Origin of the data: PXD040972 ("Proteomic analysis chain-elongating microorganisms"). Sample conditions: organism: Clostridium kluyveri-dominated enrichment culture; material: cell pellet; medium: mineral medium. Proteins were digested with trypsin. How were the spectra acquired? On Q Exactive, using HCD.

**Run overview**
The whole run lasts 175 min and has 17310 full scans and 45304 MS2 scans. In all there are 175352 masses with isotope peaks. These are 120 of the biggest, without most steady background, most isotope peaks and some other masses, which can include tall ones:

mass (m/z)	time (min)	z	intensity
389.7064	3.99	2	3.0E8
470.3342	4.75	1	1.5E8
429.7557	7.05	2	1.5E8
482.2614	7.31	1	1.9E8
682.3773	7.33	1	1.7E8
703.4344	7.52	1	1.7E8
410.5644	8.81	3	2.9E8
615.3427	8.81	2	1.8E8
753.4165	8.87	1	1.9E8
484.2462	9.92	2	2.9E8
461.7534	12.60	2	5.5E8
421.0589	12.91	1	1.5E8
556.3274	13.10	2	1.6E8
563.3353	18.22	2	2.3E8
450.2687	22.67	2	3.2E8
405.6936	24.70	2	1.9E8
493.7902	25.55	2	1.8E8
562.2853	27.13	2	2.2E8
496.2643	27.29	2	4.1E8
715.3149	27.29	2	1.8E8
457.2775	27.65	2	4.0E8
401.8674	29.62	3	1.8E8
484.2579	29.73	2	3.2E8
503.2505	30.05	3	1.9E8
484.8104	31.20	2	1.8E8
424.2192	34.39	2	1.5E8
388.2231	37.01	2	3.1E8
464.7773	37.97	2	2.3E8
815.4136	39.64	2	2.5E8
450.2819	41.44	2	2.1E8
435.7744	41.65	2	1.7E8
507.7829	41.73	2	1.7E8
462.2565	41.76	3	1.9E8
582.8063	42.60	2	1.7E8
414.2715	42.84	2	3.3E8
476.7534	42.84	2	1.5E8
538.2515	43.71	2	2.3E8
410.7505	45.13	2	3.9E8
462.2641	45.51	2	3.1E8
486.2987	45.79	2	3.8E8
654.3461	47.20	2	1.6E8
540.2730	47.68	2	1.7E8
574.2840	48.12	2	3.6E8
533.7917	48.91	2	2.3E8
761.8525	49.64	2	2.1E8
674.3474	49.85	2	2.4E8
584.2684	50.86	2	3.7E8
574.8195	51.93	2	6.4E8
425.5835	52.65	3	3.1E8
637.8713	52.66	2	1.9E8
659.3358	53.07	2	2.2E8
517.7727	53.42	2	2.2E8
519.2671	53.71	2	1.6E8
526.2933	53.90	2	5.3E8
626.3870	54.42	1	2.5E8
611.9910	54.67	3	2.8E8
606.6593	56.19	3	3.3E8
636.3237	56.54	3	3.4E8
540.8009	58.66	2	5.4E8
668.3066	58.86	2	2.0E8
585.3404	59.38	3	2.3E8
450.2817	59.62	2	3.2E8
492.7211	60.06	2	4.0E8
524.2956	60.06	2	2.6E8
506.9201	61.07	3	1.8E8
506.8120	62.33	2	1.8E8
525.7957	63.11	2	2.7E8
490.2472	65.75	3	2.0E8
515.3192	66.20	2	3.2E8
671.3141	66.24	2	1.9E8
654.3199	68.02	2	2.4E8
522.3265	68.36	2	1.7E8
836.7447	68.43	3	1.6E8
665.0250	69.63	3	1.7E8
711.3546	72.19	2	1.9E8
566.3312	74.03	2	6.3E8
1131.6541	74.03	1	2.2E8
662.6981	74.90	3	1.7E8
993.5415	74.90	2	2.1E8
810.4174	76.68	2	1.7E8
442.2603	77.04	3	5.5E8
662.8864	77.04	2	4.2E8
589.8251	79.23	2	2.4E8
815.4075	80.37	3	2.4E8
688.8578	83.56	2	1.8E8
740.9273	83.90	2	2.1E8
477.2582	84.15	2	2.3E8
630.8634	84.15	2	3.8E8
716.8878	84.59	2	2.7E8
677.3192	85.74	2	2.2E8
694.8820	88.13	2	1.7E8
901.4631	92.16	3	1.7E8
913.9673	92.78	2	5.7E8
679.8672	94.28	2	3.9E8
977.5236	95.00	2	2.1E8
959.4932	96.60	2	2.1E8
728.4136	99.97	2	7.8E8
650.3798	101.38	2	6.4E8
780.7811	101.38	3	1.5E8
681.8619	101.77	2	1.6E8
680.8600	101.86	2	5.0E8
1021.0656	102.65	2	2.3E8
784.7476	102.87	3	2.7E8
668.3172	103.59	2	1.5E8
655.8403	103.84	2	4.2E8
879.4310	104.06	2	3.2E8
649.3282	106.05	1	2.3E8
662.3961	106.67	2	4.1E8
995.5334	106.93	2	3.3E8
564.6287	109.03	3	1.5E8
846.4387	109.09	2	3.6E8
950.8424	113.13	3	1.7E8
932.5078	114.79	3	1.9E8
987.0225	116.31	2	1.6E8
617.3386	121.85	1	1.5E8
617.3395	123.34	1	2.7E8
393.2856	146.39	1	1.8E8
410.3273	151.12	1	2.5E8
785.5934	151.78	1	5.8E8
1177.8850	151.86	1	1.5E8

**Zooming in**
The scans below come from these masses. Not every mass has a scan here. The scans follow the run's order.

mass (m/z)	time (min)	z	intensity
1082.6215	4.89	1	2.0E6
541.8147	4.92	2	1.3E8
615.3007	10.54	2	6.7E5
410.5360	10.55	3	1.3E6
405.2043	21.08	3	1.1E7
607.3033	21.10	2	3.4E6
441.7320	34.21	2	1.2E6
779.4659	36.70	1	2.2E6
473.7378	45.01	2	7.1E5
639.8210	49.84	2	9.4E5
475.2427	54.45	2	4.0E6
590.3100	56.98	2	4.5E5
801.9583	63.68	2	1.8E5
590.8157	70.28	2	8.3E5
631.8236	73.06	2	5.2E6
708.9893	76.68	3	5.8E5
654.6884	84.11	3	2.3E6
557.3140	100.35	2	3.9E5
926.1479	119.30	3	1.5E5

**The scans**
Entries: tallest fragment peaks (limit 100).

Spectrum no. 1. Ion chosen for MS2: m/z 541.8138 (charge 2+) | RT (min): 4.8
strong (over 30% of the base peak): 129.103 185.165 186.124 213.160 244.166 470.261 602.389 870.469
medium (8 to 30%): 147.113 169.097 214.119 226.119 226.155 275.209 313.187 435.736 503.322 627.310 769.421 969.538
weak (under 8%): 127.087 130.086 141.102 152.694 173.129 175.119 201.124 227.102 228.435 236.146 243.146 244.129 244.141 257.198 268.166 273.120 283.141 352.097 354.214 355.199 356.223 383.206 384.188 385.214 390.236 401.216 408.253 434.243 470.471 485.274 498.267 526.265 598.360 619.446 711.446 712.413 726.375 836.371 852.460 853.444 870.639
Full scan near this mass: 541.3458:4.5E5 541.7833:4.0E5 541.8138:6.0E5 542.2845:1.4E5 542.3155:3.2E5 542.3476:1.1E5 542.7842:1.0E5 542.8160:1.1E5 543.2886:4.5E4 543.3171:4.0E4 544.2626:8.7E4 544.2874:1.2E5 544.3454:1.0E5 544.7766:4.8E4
Assignment: IVTGNKPEPK
Certainty: confident, 99%
Other contenders: none
Ion assignments: {"129.103": "y1-H2O", "130.086": "y1-NH3", "147.113": "y1", "173.129": "int. VT-CO", "185.165": "a2", "201.124": "int. VT", "213.160": "b2", "226.155": "y2-H2O", "227.102": "int. PE", "243.146": "int. NK", "244.166": "y2", "273.120": "int. TGN", "355.199": "y3-H2O", "385.214": "y7 2+", "401.216": "int. TGNK", "435.736": "y8 2+", "470.261": "y4", "485.274": "b5", "598.360": "y5", "769.421": "y7", "852.460": "y8-H2O", "853.444": "y8-NH3", "870.469": "y8", "969.538": "y9"}

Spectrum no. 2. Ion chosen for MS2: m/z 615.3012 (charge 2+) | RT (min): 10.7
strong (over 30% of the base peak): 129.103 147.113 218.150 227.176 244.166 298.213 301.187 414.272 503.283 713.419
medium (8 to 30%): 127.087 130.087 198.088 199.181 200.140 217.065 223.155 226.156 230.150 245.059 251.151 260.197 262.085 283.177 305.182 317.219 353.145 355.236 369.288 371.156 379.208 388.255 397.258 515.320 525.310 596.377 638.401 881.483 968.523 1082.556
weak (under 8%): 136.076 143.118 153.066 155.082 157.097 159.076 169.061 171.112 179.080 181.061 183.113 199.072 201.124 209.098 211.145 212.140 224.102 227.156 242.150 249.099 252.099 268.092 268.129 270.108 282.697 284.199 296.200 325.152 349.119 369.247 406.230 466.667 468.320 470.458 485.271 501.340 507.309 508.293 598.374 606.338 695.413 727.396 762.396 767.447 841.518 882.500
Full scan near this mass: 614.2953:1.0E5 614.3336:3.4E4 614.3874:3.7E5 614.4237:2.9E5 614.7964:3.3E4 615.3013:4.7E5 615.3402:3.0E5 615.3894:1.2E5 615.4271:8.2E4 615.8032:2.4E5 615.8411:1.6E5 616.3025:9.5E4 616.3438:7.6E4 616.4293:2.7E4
Assignment: M[+15.9949]NSNEIQHIK
Certainty: confident, 99%
Other contenders: none
Ion assignments: {"129.103": "y1-H2O", "130.087": "y1-NH3", "147.113": "y1", "198.088": "b2-CH4SO", "245.059": "b2-NH3", "260.197": "y2", "262.085": "b2", "349.119": "b3", "397.258": "y3", "508.293": "y4-NH3", "525.310": "y4", "638.401": "y5", "767.447": "y6", "881.483": "y7", "968.523": "y8", "1082.556": "y9"}

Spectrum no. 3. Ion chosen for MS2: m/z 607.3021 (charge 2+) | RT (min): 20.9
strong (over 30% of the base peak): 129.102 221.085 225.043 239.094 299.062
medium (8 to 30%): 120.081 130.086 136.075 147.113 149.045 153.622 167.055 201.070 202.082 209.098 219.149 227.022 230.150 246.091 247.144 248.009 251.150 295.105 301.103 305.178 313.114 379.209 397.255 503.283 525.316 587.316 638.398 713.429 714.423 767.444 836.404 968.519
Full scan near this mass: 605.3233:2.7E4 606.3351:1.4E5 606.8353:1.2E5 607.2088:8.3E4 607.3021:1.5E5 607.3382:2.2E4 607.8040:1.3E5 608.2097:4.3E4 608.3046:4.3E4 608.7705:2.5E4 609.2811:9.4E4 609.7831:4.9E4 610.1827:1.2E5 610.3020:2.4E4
Relative to scan 2, the neutral mass is about 16.00 Da lighter. Recurring here: scan 2's y1, y3, y4, y5, y6 and y8. Shifted by that mass: that scan's b2 to 246.091.
Assignment: MNSNEIQHIK
Certainty: confident, 99%
Other contenders: none
Ion assignments: {"129.102": "y1-H2O", "130.086": "y1-NH3", "147.113": "y1", "246.091": "b2", "397.255": "y3", "525.316": "y4", "638.398": "y5", "767.444": "y6", "968.519": "y8"}

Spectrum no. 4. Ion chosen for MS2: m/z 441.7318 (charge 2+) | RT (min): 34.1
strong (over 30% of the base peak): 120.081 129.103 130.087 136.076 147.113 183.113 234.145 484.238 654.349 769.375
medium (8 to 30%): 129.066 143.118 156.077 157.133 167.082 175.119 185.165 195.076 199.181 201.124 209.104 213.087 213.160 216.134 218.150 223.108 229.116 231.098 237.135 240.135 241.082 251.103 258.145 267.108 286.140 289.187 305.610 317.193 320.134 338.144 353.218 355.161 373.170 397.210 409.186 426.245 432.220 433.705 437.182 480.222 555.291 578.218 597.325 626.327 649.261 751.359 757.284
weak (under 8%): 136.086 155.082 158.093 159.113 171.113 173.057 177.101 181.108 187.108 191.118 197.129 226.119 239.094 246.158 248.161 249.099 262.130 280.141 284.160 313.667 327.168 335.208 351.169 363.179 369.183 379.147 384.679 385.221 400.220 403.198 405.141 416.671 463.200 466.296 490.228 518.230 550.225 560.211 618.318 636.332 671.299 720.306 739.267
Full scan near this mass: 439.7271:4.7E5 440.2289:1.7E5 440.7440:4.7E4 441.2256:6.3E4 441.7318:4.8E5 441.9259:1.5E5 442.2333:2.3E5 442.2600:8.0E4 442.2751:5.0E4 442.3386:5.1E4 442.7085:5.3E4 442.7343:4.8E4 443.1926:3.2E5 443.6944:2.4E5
Assignment: IN[+0.9840]GLSYSK
Certainty: confident, 99%
Other contenders: none
Ion assignments: {"129.103": "y1-H2O", "130.087": "y1-NH3", "136.076": "immonium Y", "147.113": "y1", "201.124": "a2", "216.134": "y2-H2O", "229.116": "b2", "234.145": "y2", "258.145": "a3", "286.140": "b3", "373.170": "int. N[+0.9840]GLS", "397.210": "y3", "484.238": "y4", "597.325": "y5", "636.332": "y6-H2O", "654.349": "y6", "751.359": "y7-H2O", "769.375": "y7"}

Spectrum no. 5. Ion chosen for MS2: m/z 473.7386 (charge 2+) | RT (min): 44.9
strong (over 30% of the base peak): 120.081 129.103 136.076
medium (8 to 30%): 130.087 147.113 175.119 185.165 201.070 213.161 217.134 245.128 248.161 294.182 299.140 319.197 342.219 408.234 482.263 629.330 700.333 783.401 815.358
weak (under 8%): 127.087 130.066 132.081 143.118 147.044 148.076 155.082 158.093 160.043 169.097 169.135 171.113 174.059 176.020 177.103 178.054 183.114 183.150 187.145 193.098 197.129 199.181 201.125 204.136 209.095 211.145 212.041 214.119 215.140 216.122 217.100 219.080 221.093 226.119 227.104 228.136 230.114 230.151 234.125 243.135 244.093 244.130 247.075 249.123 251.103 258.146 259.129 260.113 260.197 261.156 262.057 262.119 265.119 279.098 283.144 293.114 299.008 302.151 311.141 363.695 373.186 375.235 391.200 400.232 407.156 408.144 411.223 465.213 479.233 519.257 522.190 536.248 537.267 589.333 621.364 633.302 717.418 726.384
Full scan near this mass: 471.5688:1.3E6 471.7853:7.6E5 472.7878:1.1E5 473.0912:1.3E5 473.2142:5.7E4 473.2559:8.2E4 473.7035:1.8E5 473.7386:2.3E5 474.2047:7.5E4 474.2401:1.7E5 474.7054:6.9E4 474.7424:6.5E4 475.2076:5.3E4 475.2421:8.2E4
Assignment: YGPFYATK
Certainty: confident, 99%
Other contenders: none
Ion assignments: {"120.081": "immonium F", "129.103": "y1-H2O", "130.087": "y1-NH3", "136.076": "immonium Y", "147.113": "y1", "193.098": "a2", "221.093": "b2", "230.151": "y2-H2O", "248.161": "y2", "302.151": "int. GPF", "319.197": "y3", "363.695": "y6 2+", "465.213": "b4", "479.233": "int. PFYA", "482.263": "y4", "629.330": "y5", "726.384": "y6", "783.401": "y7"}

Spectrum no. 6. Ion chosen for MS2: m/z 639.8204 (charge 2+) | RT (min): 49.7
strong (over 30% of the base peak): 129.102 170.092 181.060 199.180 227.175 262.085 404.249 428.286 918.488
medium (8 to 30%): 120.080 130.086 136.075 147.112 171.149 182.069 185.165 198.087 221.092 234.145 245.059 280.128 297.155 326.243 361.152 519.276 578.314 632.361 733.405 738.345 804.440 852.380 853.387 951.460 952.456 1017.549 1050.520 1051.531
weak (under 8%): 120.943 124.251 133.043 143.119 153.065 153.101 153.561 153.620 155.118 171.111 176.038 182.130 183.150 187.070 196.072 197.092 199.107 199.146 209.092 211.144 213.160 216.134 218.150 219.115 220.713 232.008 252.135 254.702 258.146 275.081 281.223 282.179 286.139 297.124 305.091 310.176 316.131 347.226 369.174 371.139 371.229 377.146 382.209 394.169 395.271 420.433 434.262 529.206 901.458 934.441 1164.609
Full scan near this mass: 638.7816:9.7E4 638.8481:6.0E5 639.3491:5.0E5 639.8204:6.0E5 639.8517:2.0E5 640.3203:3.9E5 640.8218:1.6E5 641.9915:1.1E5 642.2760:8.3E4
Assignment: NM[+15.9949]VNATIDGLSK
Certainty: confident, 99%
Other contenders: none
Ion assignments: {"129.102": "y1-H2O", "130.086": "y1-NH3", "147.112": "y1", "198.087": "b2-CH4SO", "216.134": "y2-H2O", "234.145": "y2", "245.059": "b2-NH3", "258.146": "int. GLS", "262.085": "b2", "286.139": "int. IDG", "297.155": "b3-CH4SO", "347.226": "y3", "361.152": "b3", "404.249": "y4", "519.276": "y5", "529.206": "b5-NH3", "632.361": "y6", "733.405": "y7", "804.440": "y8", "901.458": "y9-NH3", "918.488": "y9", "1017.549": "y10"}

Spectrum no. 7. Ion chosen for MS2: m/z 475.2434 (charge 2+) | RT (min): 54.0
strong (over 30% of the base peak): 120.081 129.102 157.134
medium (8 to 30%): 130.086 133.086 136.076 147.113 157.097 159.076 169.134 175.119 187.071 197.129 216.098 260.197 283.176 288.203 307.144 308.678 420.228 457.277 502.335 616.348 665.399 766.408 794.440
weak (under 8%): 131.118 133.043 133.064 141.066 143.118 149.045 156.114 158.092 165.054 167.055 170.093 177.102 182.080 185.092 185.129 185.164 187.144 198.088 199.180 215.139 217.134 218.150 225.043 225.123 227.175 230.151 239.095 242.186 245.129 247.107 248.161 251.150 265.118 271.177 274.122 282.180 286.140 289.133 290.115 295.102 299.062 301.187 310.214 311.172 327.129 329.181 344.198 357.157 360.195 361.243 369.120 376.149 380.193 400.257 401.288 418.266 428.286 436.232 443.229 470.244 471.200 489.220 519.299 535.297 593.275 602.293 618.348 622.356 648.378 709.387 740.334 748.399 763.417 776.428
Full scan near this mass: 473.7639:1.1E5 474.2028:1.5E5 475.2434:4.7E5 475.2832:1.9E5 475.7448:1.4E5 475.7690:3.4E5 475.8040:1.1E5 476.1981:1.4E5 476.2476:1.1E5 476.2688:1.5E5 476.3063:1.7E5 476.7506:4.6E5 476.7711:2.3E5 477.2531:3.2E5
Assignment: DAFPVIC[+57.0215]K
Certainty: confident, 99%
Other contenders: none
Ion assignments: {"120.081": "immonium F", "129.102": "y1-H2O", "130.086": "y1-NH3", "133.043": "immonium C(cam)", "147.113": "y1", "159.076": "a2", "187.071": "b2", "289.133": "y2-H2O", "290.115": "y2-NH3", "307.144": "y2", "308.678": "y5 2+", "310.214": "int. PVI", "344.198": "int. FPV", "420.228": "y3", "470.244": "int. PVIC[+57.0215]", "519.299": "y4", "616.348": "y5", "763.417": "y6"}

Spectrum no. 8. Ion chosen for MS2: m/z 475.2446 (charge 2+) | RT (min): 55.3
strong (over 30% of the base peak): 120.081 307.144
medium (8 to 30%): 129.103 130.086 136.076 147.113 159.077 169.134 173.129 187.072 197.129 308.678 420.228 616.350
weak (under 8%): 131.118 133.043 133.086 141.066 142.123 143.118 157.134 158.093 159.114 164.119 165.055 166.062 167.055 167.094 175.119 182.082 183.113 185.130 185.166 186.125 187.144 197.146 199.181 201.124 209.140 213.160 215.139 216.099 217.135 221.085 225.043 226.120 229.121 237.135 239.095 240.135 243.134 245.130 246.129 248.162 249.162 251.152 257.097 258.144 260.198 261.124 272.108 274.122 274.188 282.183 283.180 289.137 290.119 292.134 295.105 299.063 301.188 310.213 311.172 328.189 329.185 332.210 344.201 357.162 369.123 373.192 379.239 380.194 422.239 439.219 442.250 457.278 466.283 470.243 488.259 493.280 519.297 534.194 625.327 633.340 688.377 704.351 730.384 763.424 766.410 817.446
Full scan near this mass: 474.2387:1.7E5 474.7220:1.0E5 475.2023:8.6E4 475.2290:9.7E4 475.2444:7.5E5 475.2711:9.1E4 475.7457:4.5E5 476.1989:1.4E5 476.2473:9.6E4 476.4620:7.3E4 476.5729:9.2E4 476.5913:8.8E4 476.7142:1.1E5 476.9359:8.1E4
The same precursor as scan 7. Recurring here: that scan's b2, y1, y2, y3, y4, y5, y5 2+ and y6.
Assignment: DAFPVIC[+57.0215]K
Certainty: confident, 99%
Other contenders: none
Ion assignments: {"120.081": "immonium F", "129.103": "y1-H2O", "130.086": "y1-NH3", "133.043": "immonium C(cam)", "147.113": "y1", "159.077": "a2", "169.134": "int. PV-CO", "185.166": "int. VI-CO", "187.072": "b2", "197.129": "int. PV", "213.160": "int. VI", "217.135": "int. FP-CO", "245.130": "int. FP", "246.129": "int. IC[+57.0215]-CO", "274.122": "int. IC[+57.0215]", "290.119": "y2-NH3", "307.144": "y2", "308.678": "y5 2+", "310.213": "int. PVI", "373.192": "int. VIC[+57.0215]", "420.228": "y3", "470.243": "int. PVIC[+57.0215]", "519.297": "y4", "616.350": "y5", "763.424": "y6"}

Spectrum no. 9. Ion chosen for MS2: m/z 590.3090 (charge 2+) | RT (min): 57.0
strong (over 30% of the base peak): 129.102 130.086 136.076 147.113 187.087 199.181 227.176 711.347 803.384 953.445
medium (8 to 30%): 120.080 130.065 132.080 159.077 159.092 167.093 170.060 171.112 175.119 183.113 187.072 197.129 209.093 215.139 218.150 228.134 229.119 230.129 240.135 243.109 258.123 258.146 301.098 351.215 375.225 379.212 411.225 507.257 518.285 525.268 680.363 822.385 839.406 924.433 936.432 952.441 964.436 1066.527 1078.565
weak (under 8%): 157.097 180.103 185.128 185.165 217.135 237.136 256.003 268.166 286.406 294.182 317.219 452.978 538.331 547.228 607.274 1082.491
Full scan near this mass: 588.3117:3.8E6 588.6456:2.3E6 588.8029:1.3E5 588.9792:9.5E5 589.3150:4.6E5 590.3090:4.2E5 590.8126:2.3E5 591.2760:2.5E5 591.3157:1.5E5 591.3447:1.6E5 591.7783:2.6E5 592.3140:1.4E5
Assignment: ILNQWNTYK
Certainty: confident, 99%
Other contenders: none
Ion assignments: {"129.102": "y1-H2O", "130.086": "y1-NH3", "136.076": "immonium Y", "147.113": "y1", "159.092": "immonium W", "199.181": "a2", "227.176": "b2", "411.225": "y3", "507.257": "y4-H2O", "525.268": "y4", "711.347": "y5", "822.385": "y6-NH3", "839.406": "y6", "953.445": "y7", "1066.527": "y8"}

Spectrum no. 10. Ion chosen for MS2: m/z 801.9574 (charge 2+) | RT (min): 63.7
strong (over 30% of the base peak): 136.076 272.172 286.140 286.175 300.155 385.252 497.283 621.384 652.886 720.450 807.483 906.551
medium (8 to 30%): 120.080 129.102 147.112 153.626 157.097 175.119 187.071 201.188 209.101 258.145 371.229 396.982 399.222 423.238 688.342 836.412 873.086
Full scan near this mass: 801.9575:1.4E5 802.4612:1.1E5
Assignment: no reliable match

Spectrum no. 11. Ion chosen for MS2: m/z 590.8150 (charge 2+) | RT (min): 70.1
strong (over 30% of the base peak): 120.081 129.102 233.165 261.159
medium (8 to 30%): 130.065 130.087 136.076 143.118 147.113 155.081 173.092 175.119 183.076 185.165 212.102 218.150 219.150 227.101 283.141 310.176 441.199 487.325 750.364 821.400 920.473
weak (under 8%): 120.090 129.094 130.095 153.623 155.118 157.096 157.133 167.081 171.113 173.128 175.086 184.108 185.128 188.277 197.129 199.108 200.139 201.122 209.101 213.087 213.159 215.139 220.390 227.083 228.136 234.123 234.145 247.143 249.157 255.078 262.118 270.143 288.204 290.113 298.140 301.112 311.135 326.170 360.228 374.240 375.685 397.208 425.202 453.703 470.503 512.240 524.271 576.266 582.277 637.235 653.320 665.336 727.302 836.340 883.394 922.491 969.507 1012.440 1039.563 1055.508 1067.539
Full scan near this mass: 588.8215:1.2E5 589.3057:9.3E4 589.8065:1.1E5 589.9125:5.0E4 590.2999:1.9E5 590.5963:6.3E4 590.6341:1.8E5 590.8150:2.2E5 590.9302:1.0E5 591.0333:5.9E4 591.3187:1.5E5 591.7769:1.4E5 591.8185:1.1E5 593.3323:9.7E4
Assignment: IFVAPEVDYK
Certainty: confident, 99%
Other contenders: none
Ion assignments: {"120.081": "immonium F", "129.102": "y1-H2O", "130.087": "y1-NH3", "136.076": "immonium Y", "143.118": "int. VA-CO", "147.113": "y1", "171.113": "int. VA", "199.108": "int. PE-CO", "219.150": "int. FV-CO", "227.101": "int. PE", "233.165": "a2", "247.143": "int. FV", "261.159": "b2", "298.140": "int. APE", "310.176": "y2", "326.170": "int. PEV", "360.228": "b3", "375.685": "y6 2+", "397.208": "int. VAPE", "425.202": "y3", "441.199": "int. PEVD", "524.271": "y4", "653.320": "y5", "750.364": "y6", "821.400": "y7", "920.473": "y8", "1067.539": "y9"}

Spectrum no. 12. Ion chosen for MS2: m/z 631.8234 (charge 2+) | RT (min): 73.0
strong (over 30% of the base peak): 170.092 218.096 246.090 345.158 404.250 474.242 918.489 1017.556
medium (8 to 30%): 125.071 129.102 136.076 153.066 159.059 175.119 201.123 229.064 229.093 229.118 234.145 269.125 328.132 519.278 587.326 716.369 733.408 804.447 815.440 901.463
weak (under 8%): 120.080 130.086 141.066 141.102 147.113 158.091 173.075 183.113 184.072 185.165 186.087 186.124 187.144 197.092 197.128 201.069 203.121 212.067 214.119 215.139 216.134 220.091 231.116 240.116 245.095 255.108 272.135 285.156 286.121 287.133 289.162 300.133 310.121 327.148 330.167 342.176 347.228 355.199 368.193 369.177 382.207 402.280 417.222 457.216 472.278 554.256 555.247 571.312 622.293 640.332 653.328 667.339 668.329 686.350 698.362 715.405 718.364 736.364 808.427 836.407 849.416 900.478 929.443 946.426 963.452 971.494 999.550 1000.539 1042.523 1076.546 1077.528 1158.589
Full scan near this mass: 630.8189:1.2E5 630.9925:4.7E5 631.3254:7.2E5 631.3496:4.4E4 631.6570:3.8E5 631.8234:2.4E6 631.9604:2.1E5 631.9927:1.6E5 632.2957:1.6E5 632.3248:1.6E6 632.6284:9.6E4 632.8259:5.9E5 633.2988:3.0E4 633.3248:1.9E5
Relative to scan 6, this peptide measures about 15.99 Da lighter. Shared peaks include that scan's y2, y3, y4, y5, y7, y8, y9 and y10. Shifted by that mass: scan 6's b2 to 246.090, b3 to 345.158.
Assignment: NMVNATIDGLSK
Certainty: confident, 99%
Other contenders: none
Ion assignments: {"129.102": "y1-H2O", "130.086": "y1-NH3", "147.113": "y1", "158.091": "int. NA-CO", "183.113": "int. LS-H2O", "186.087": "int. NA", "186.124": "int. VN-CO", "187.144": "int. TI-CO", "197.128": "int. TI-H2O", "201.123": "int. LS", "203.121": "int. MV-CO", "214.119": "int. VN", "215.139": "int. TI", "216.134": "y2-H2O", "218.096": "a2", "229.064": "b2-NH3", "229.118": "int. ID", "231.116": "int. MV", "234.145": "y2", "246.090": "b2", "269.125": "int. NAT-H2O", "285.156": "int. VNA", "287.133": "int. NAT", "327.148": "b3-H2O", "328.132": "b3-NH3", "330.167": "int. TID", "345.158": "b3", "347.228": "y3", "404.250": "y4", "519.278": "y5", "733.408": "y7", "804.447": "y8", "900.478": "y9-H2O", "901.463": "y9-NH3", "918.489": "y9", "999.550": "y10-H2O", "1000.539": "y10-NH3", "1017.556": "y10"}

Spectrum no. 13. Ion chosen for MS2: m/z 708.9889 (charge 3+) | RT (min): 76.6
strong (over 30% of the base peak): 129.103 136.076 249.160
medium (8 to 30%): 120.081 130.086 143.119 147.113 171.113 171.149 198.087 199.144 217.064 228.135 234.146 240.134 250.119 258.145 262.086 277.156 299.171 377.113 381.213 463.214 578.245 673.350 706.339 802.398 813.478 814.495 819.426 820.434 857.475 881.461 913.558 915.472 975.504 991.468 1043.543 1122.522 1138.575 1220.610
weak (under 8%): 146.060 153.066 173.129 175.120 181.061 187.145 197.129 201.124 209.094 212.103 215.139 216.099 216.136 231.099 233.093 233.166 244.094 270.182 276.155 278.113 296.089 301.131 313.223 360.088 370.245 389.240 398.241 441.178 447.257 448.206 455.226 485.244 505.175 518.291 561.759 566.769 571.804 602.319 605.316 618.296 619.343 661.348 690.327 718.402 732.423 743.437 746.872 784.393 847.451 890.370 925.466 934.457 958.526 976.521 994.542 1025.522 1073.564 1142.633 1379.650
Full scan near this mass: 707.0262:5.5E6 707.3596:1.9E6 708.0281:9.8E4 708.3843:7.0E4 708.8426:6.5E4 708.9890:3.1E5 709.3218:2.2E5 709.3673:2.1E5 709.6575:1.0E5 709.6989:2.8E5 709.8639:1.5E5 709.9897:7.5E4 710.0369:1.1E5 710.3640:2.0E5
Assignment: M[+15.9949]NDQQLGSLMGDIKDNDSK
Certainty: confident, 99%
Other contenders: none
Ion assignments: {"129.103": "y1-H2O", "130.086": "y1-NH3", "147.113": "y1", "198.087": "b2-CH4SO", "216.136": "y2-H2O", "234.146": "y2", "240.134": "int. LGS-H2O", "258.145": "int. LGS", "262.086": "b2", "299.171": "int. QLG", "360.088": "b3-NH3", "377.113": "b3", "463.214": "y4", "505.175": "b4", "561.759": "y10 2+", "578.245": "y5", "618.296": "y11 2+", "690.327": "y13 2+", "706.339": "y6", "746.872": "y14 2+", "802.398": "y7-NH3", "819.426": "y7", "890.370": "b8", "934.457": "y8", "991.468": "y9", "1122.522": "y10", "1379.650": "y13"}
Looks chimeric with: LYPNKDYHTLYISEIEK/3 at m/z 709.37, with y2 276.155, b2 277.156, y3 389.240, y5 605.316, y6 718.402, y7 881.461, y8 994.542

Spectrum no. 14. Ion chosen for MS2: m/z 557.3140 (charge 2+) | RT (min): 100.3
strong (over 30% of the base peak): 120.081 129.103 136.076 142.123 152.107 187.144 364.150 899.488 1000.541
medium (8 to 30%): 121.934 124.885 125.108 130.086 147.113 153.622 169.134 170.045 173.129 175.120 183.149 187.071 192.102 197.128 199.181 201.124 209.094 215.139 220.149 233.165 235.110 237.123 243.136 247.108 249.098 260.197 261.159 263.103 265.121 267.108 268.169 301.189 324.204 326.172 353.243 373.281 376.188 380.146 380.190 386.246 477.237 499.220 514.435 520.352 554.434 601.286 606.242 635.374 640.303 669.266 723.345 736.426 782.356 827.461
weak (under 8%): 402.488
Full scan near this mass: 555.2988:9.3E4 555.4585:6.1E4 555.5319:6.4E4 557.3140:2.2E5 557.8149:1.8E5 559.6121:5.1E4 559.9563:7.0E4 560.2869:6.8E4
Assignment: LTYTDFLIK
Certainty: confident, 99%
Other contenders: none
Ion assignments: {"120.081": "immonium F", "129.103": "y1-H2O", "130.086": "y1-NH3", "136.076": "immonium Y", "147.113": "y1", "187.144": "a2", "197.128": "b2-H2O", "215.139": "b2", "233.165": "int. FL-CO", "235.110": "int. DF-CO", "237.123": "int. TY-CO", "247.108": "int. TY-H2O", "260.197": "y2", "261.159": "int. FL", "263.103": "int. DF", "265.121": "int. TY", "364.150": "int. TDF", "373.281": "y3", "376.188": "int. DFL", "380.146": "int. YTD", "477.237": "int. TDFL", "520.352": "y4", "635.374": "y5", "736.426": "y6", "899.488": "y7", "1000.541": "y8"}

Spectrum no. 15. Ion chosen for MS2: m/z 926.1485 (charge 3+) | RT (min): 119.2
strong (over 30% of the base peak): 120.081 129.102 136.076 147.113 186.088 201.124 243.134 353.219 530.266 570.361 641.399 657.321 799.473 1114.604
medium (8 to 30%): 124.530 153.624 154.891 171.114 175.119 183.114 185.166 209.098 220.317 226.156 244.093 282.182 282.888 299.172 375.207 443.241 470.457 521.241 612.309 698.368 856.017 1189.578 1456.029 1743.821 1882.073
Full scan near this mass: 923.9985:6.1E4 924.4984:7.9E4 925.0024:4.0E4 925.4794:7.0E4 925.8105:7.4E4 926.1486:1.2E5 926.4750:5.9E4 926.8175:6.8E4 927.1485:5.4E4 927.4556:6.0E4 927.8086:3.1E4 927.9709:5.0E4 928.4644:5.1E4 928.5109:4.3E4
Assignment: LGVDTGNIMLVSGEGFADSLSAAPIAAAK as its M+1 isotope
Certainty: probable, 90%
Other contenders: none
Ion assignments: {"120.081": "immonium F", "129.102": "y1-H2O", "147.113": "y1", "171.114": "b2", "201.124": "y2-NH3", "244.093": "int. GEG", "282.182": "int. API", "353.219": "int. AAPI", "570.361": "y6", "641.399": "y7", "657.321": "b7", "799.473": "y9", "1114.604": "y12"}

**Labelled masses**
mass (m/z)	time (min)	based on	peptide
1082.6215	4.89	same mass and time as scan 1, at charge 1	IVTGNKPEPK
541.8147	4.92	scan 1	IVTGNKPEPK
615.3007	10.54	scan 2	M[+15.9949]NSNEIQHIK
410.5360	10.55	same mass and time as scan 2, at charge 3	M[+15.9949]NSNEIQHIK
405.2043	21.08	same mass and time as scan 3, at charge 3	MNSNEIQHIK
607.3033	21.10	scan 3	MNSNEIQHIK
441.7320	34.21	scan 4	IN[+0.9840]GLSYSK
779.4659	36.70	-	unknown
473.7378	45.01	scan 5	YGPFYATK
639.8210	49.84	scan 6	NM[+15.9949]VNATIDGLSK
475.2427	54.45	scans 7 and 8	DAFPVIC[+57.0215]K
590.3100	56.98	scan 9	ILNQWNTYK
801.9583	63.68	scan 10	unknown
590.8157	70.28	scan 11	IFVAPEVDYK
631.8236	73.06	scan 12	NMVNATIDGLSK
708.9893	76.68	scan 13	M[+15.9949]NDQQLGSLMGDIKDNDSK
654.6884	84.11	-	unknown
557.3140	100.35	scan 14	LTYTDFLIK
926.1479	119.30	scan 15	LGVDTGNIMLVSGEGFADSLSAAPIAAAK as its M+1 isotope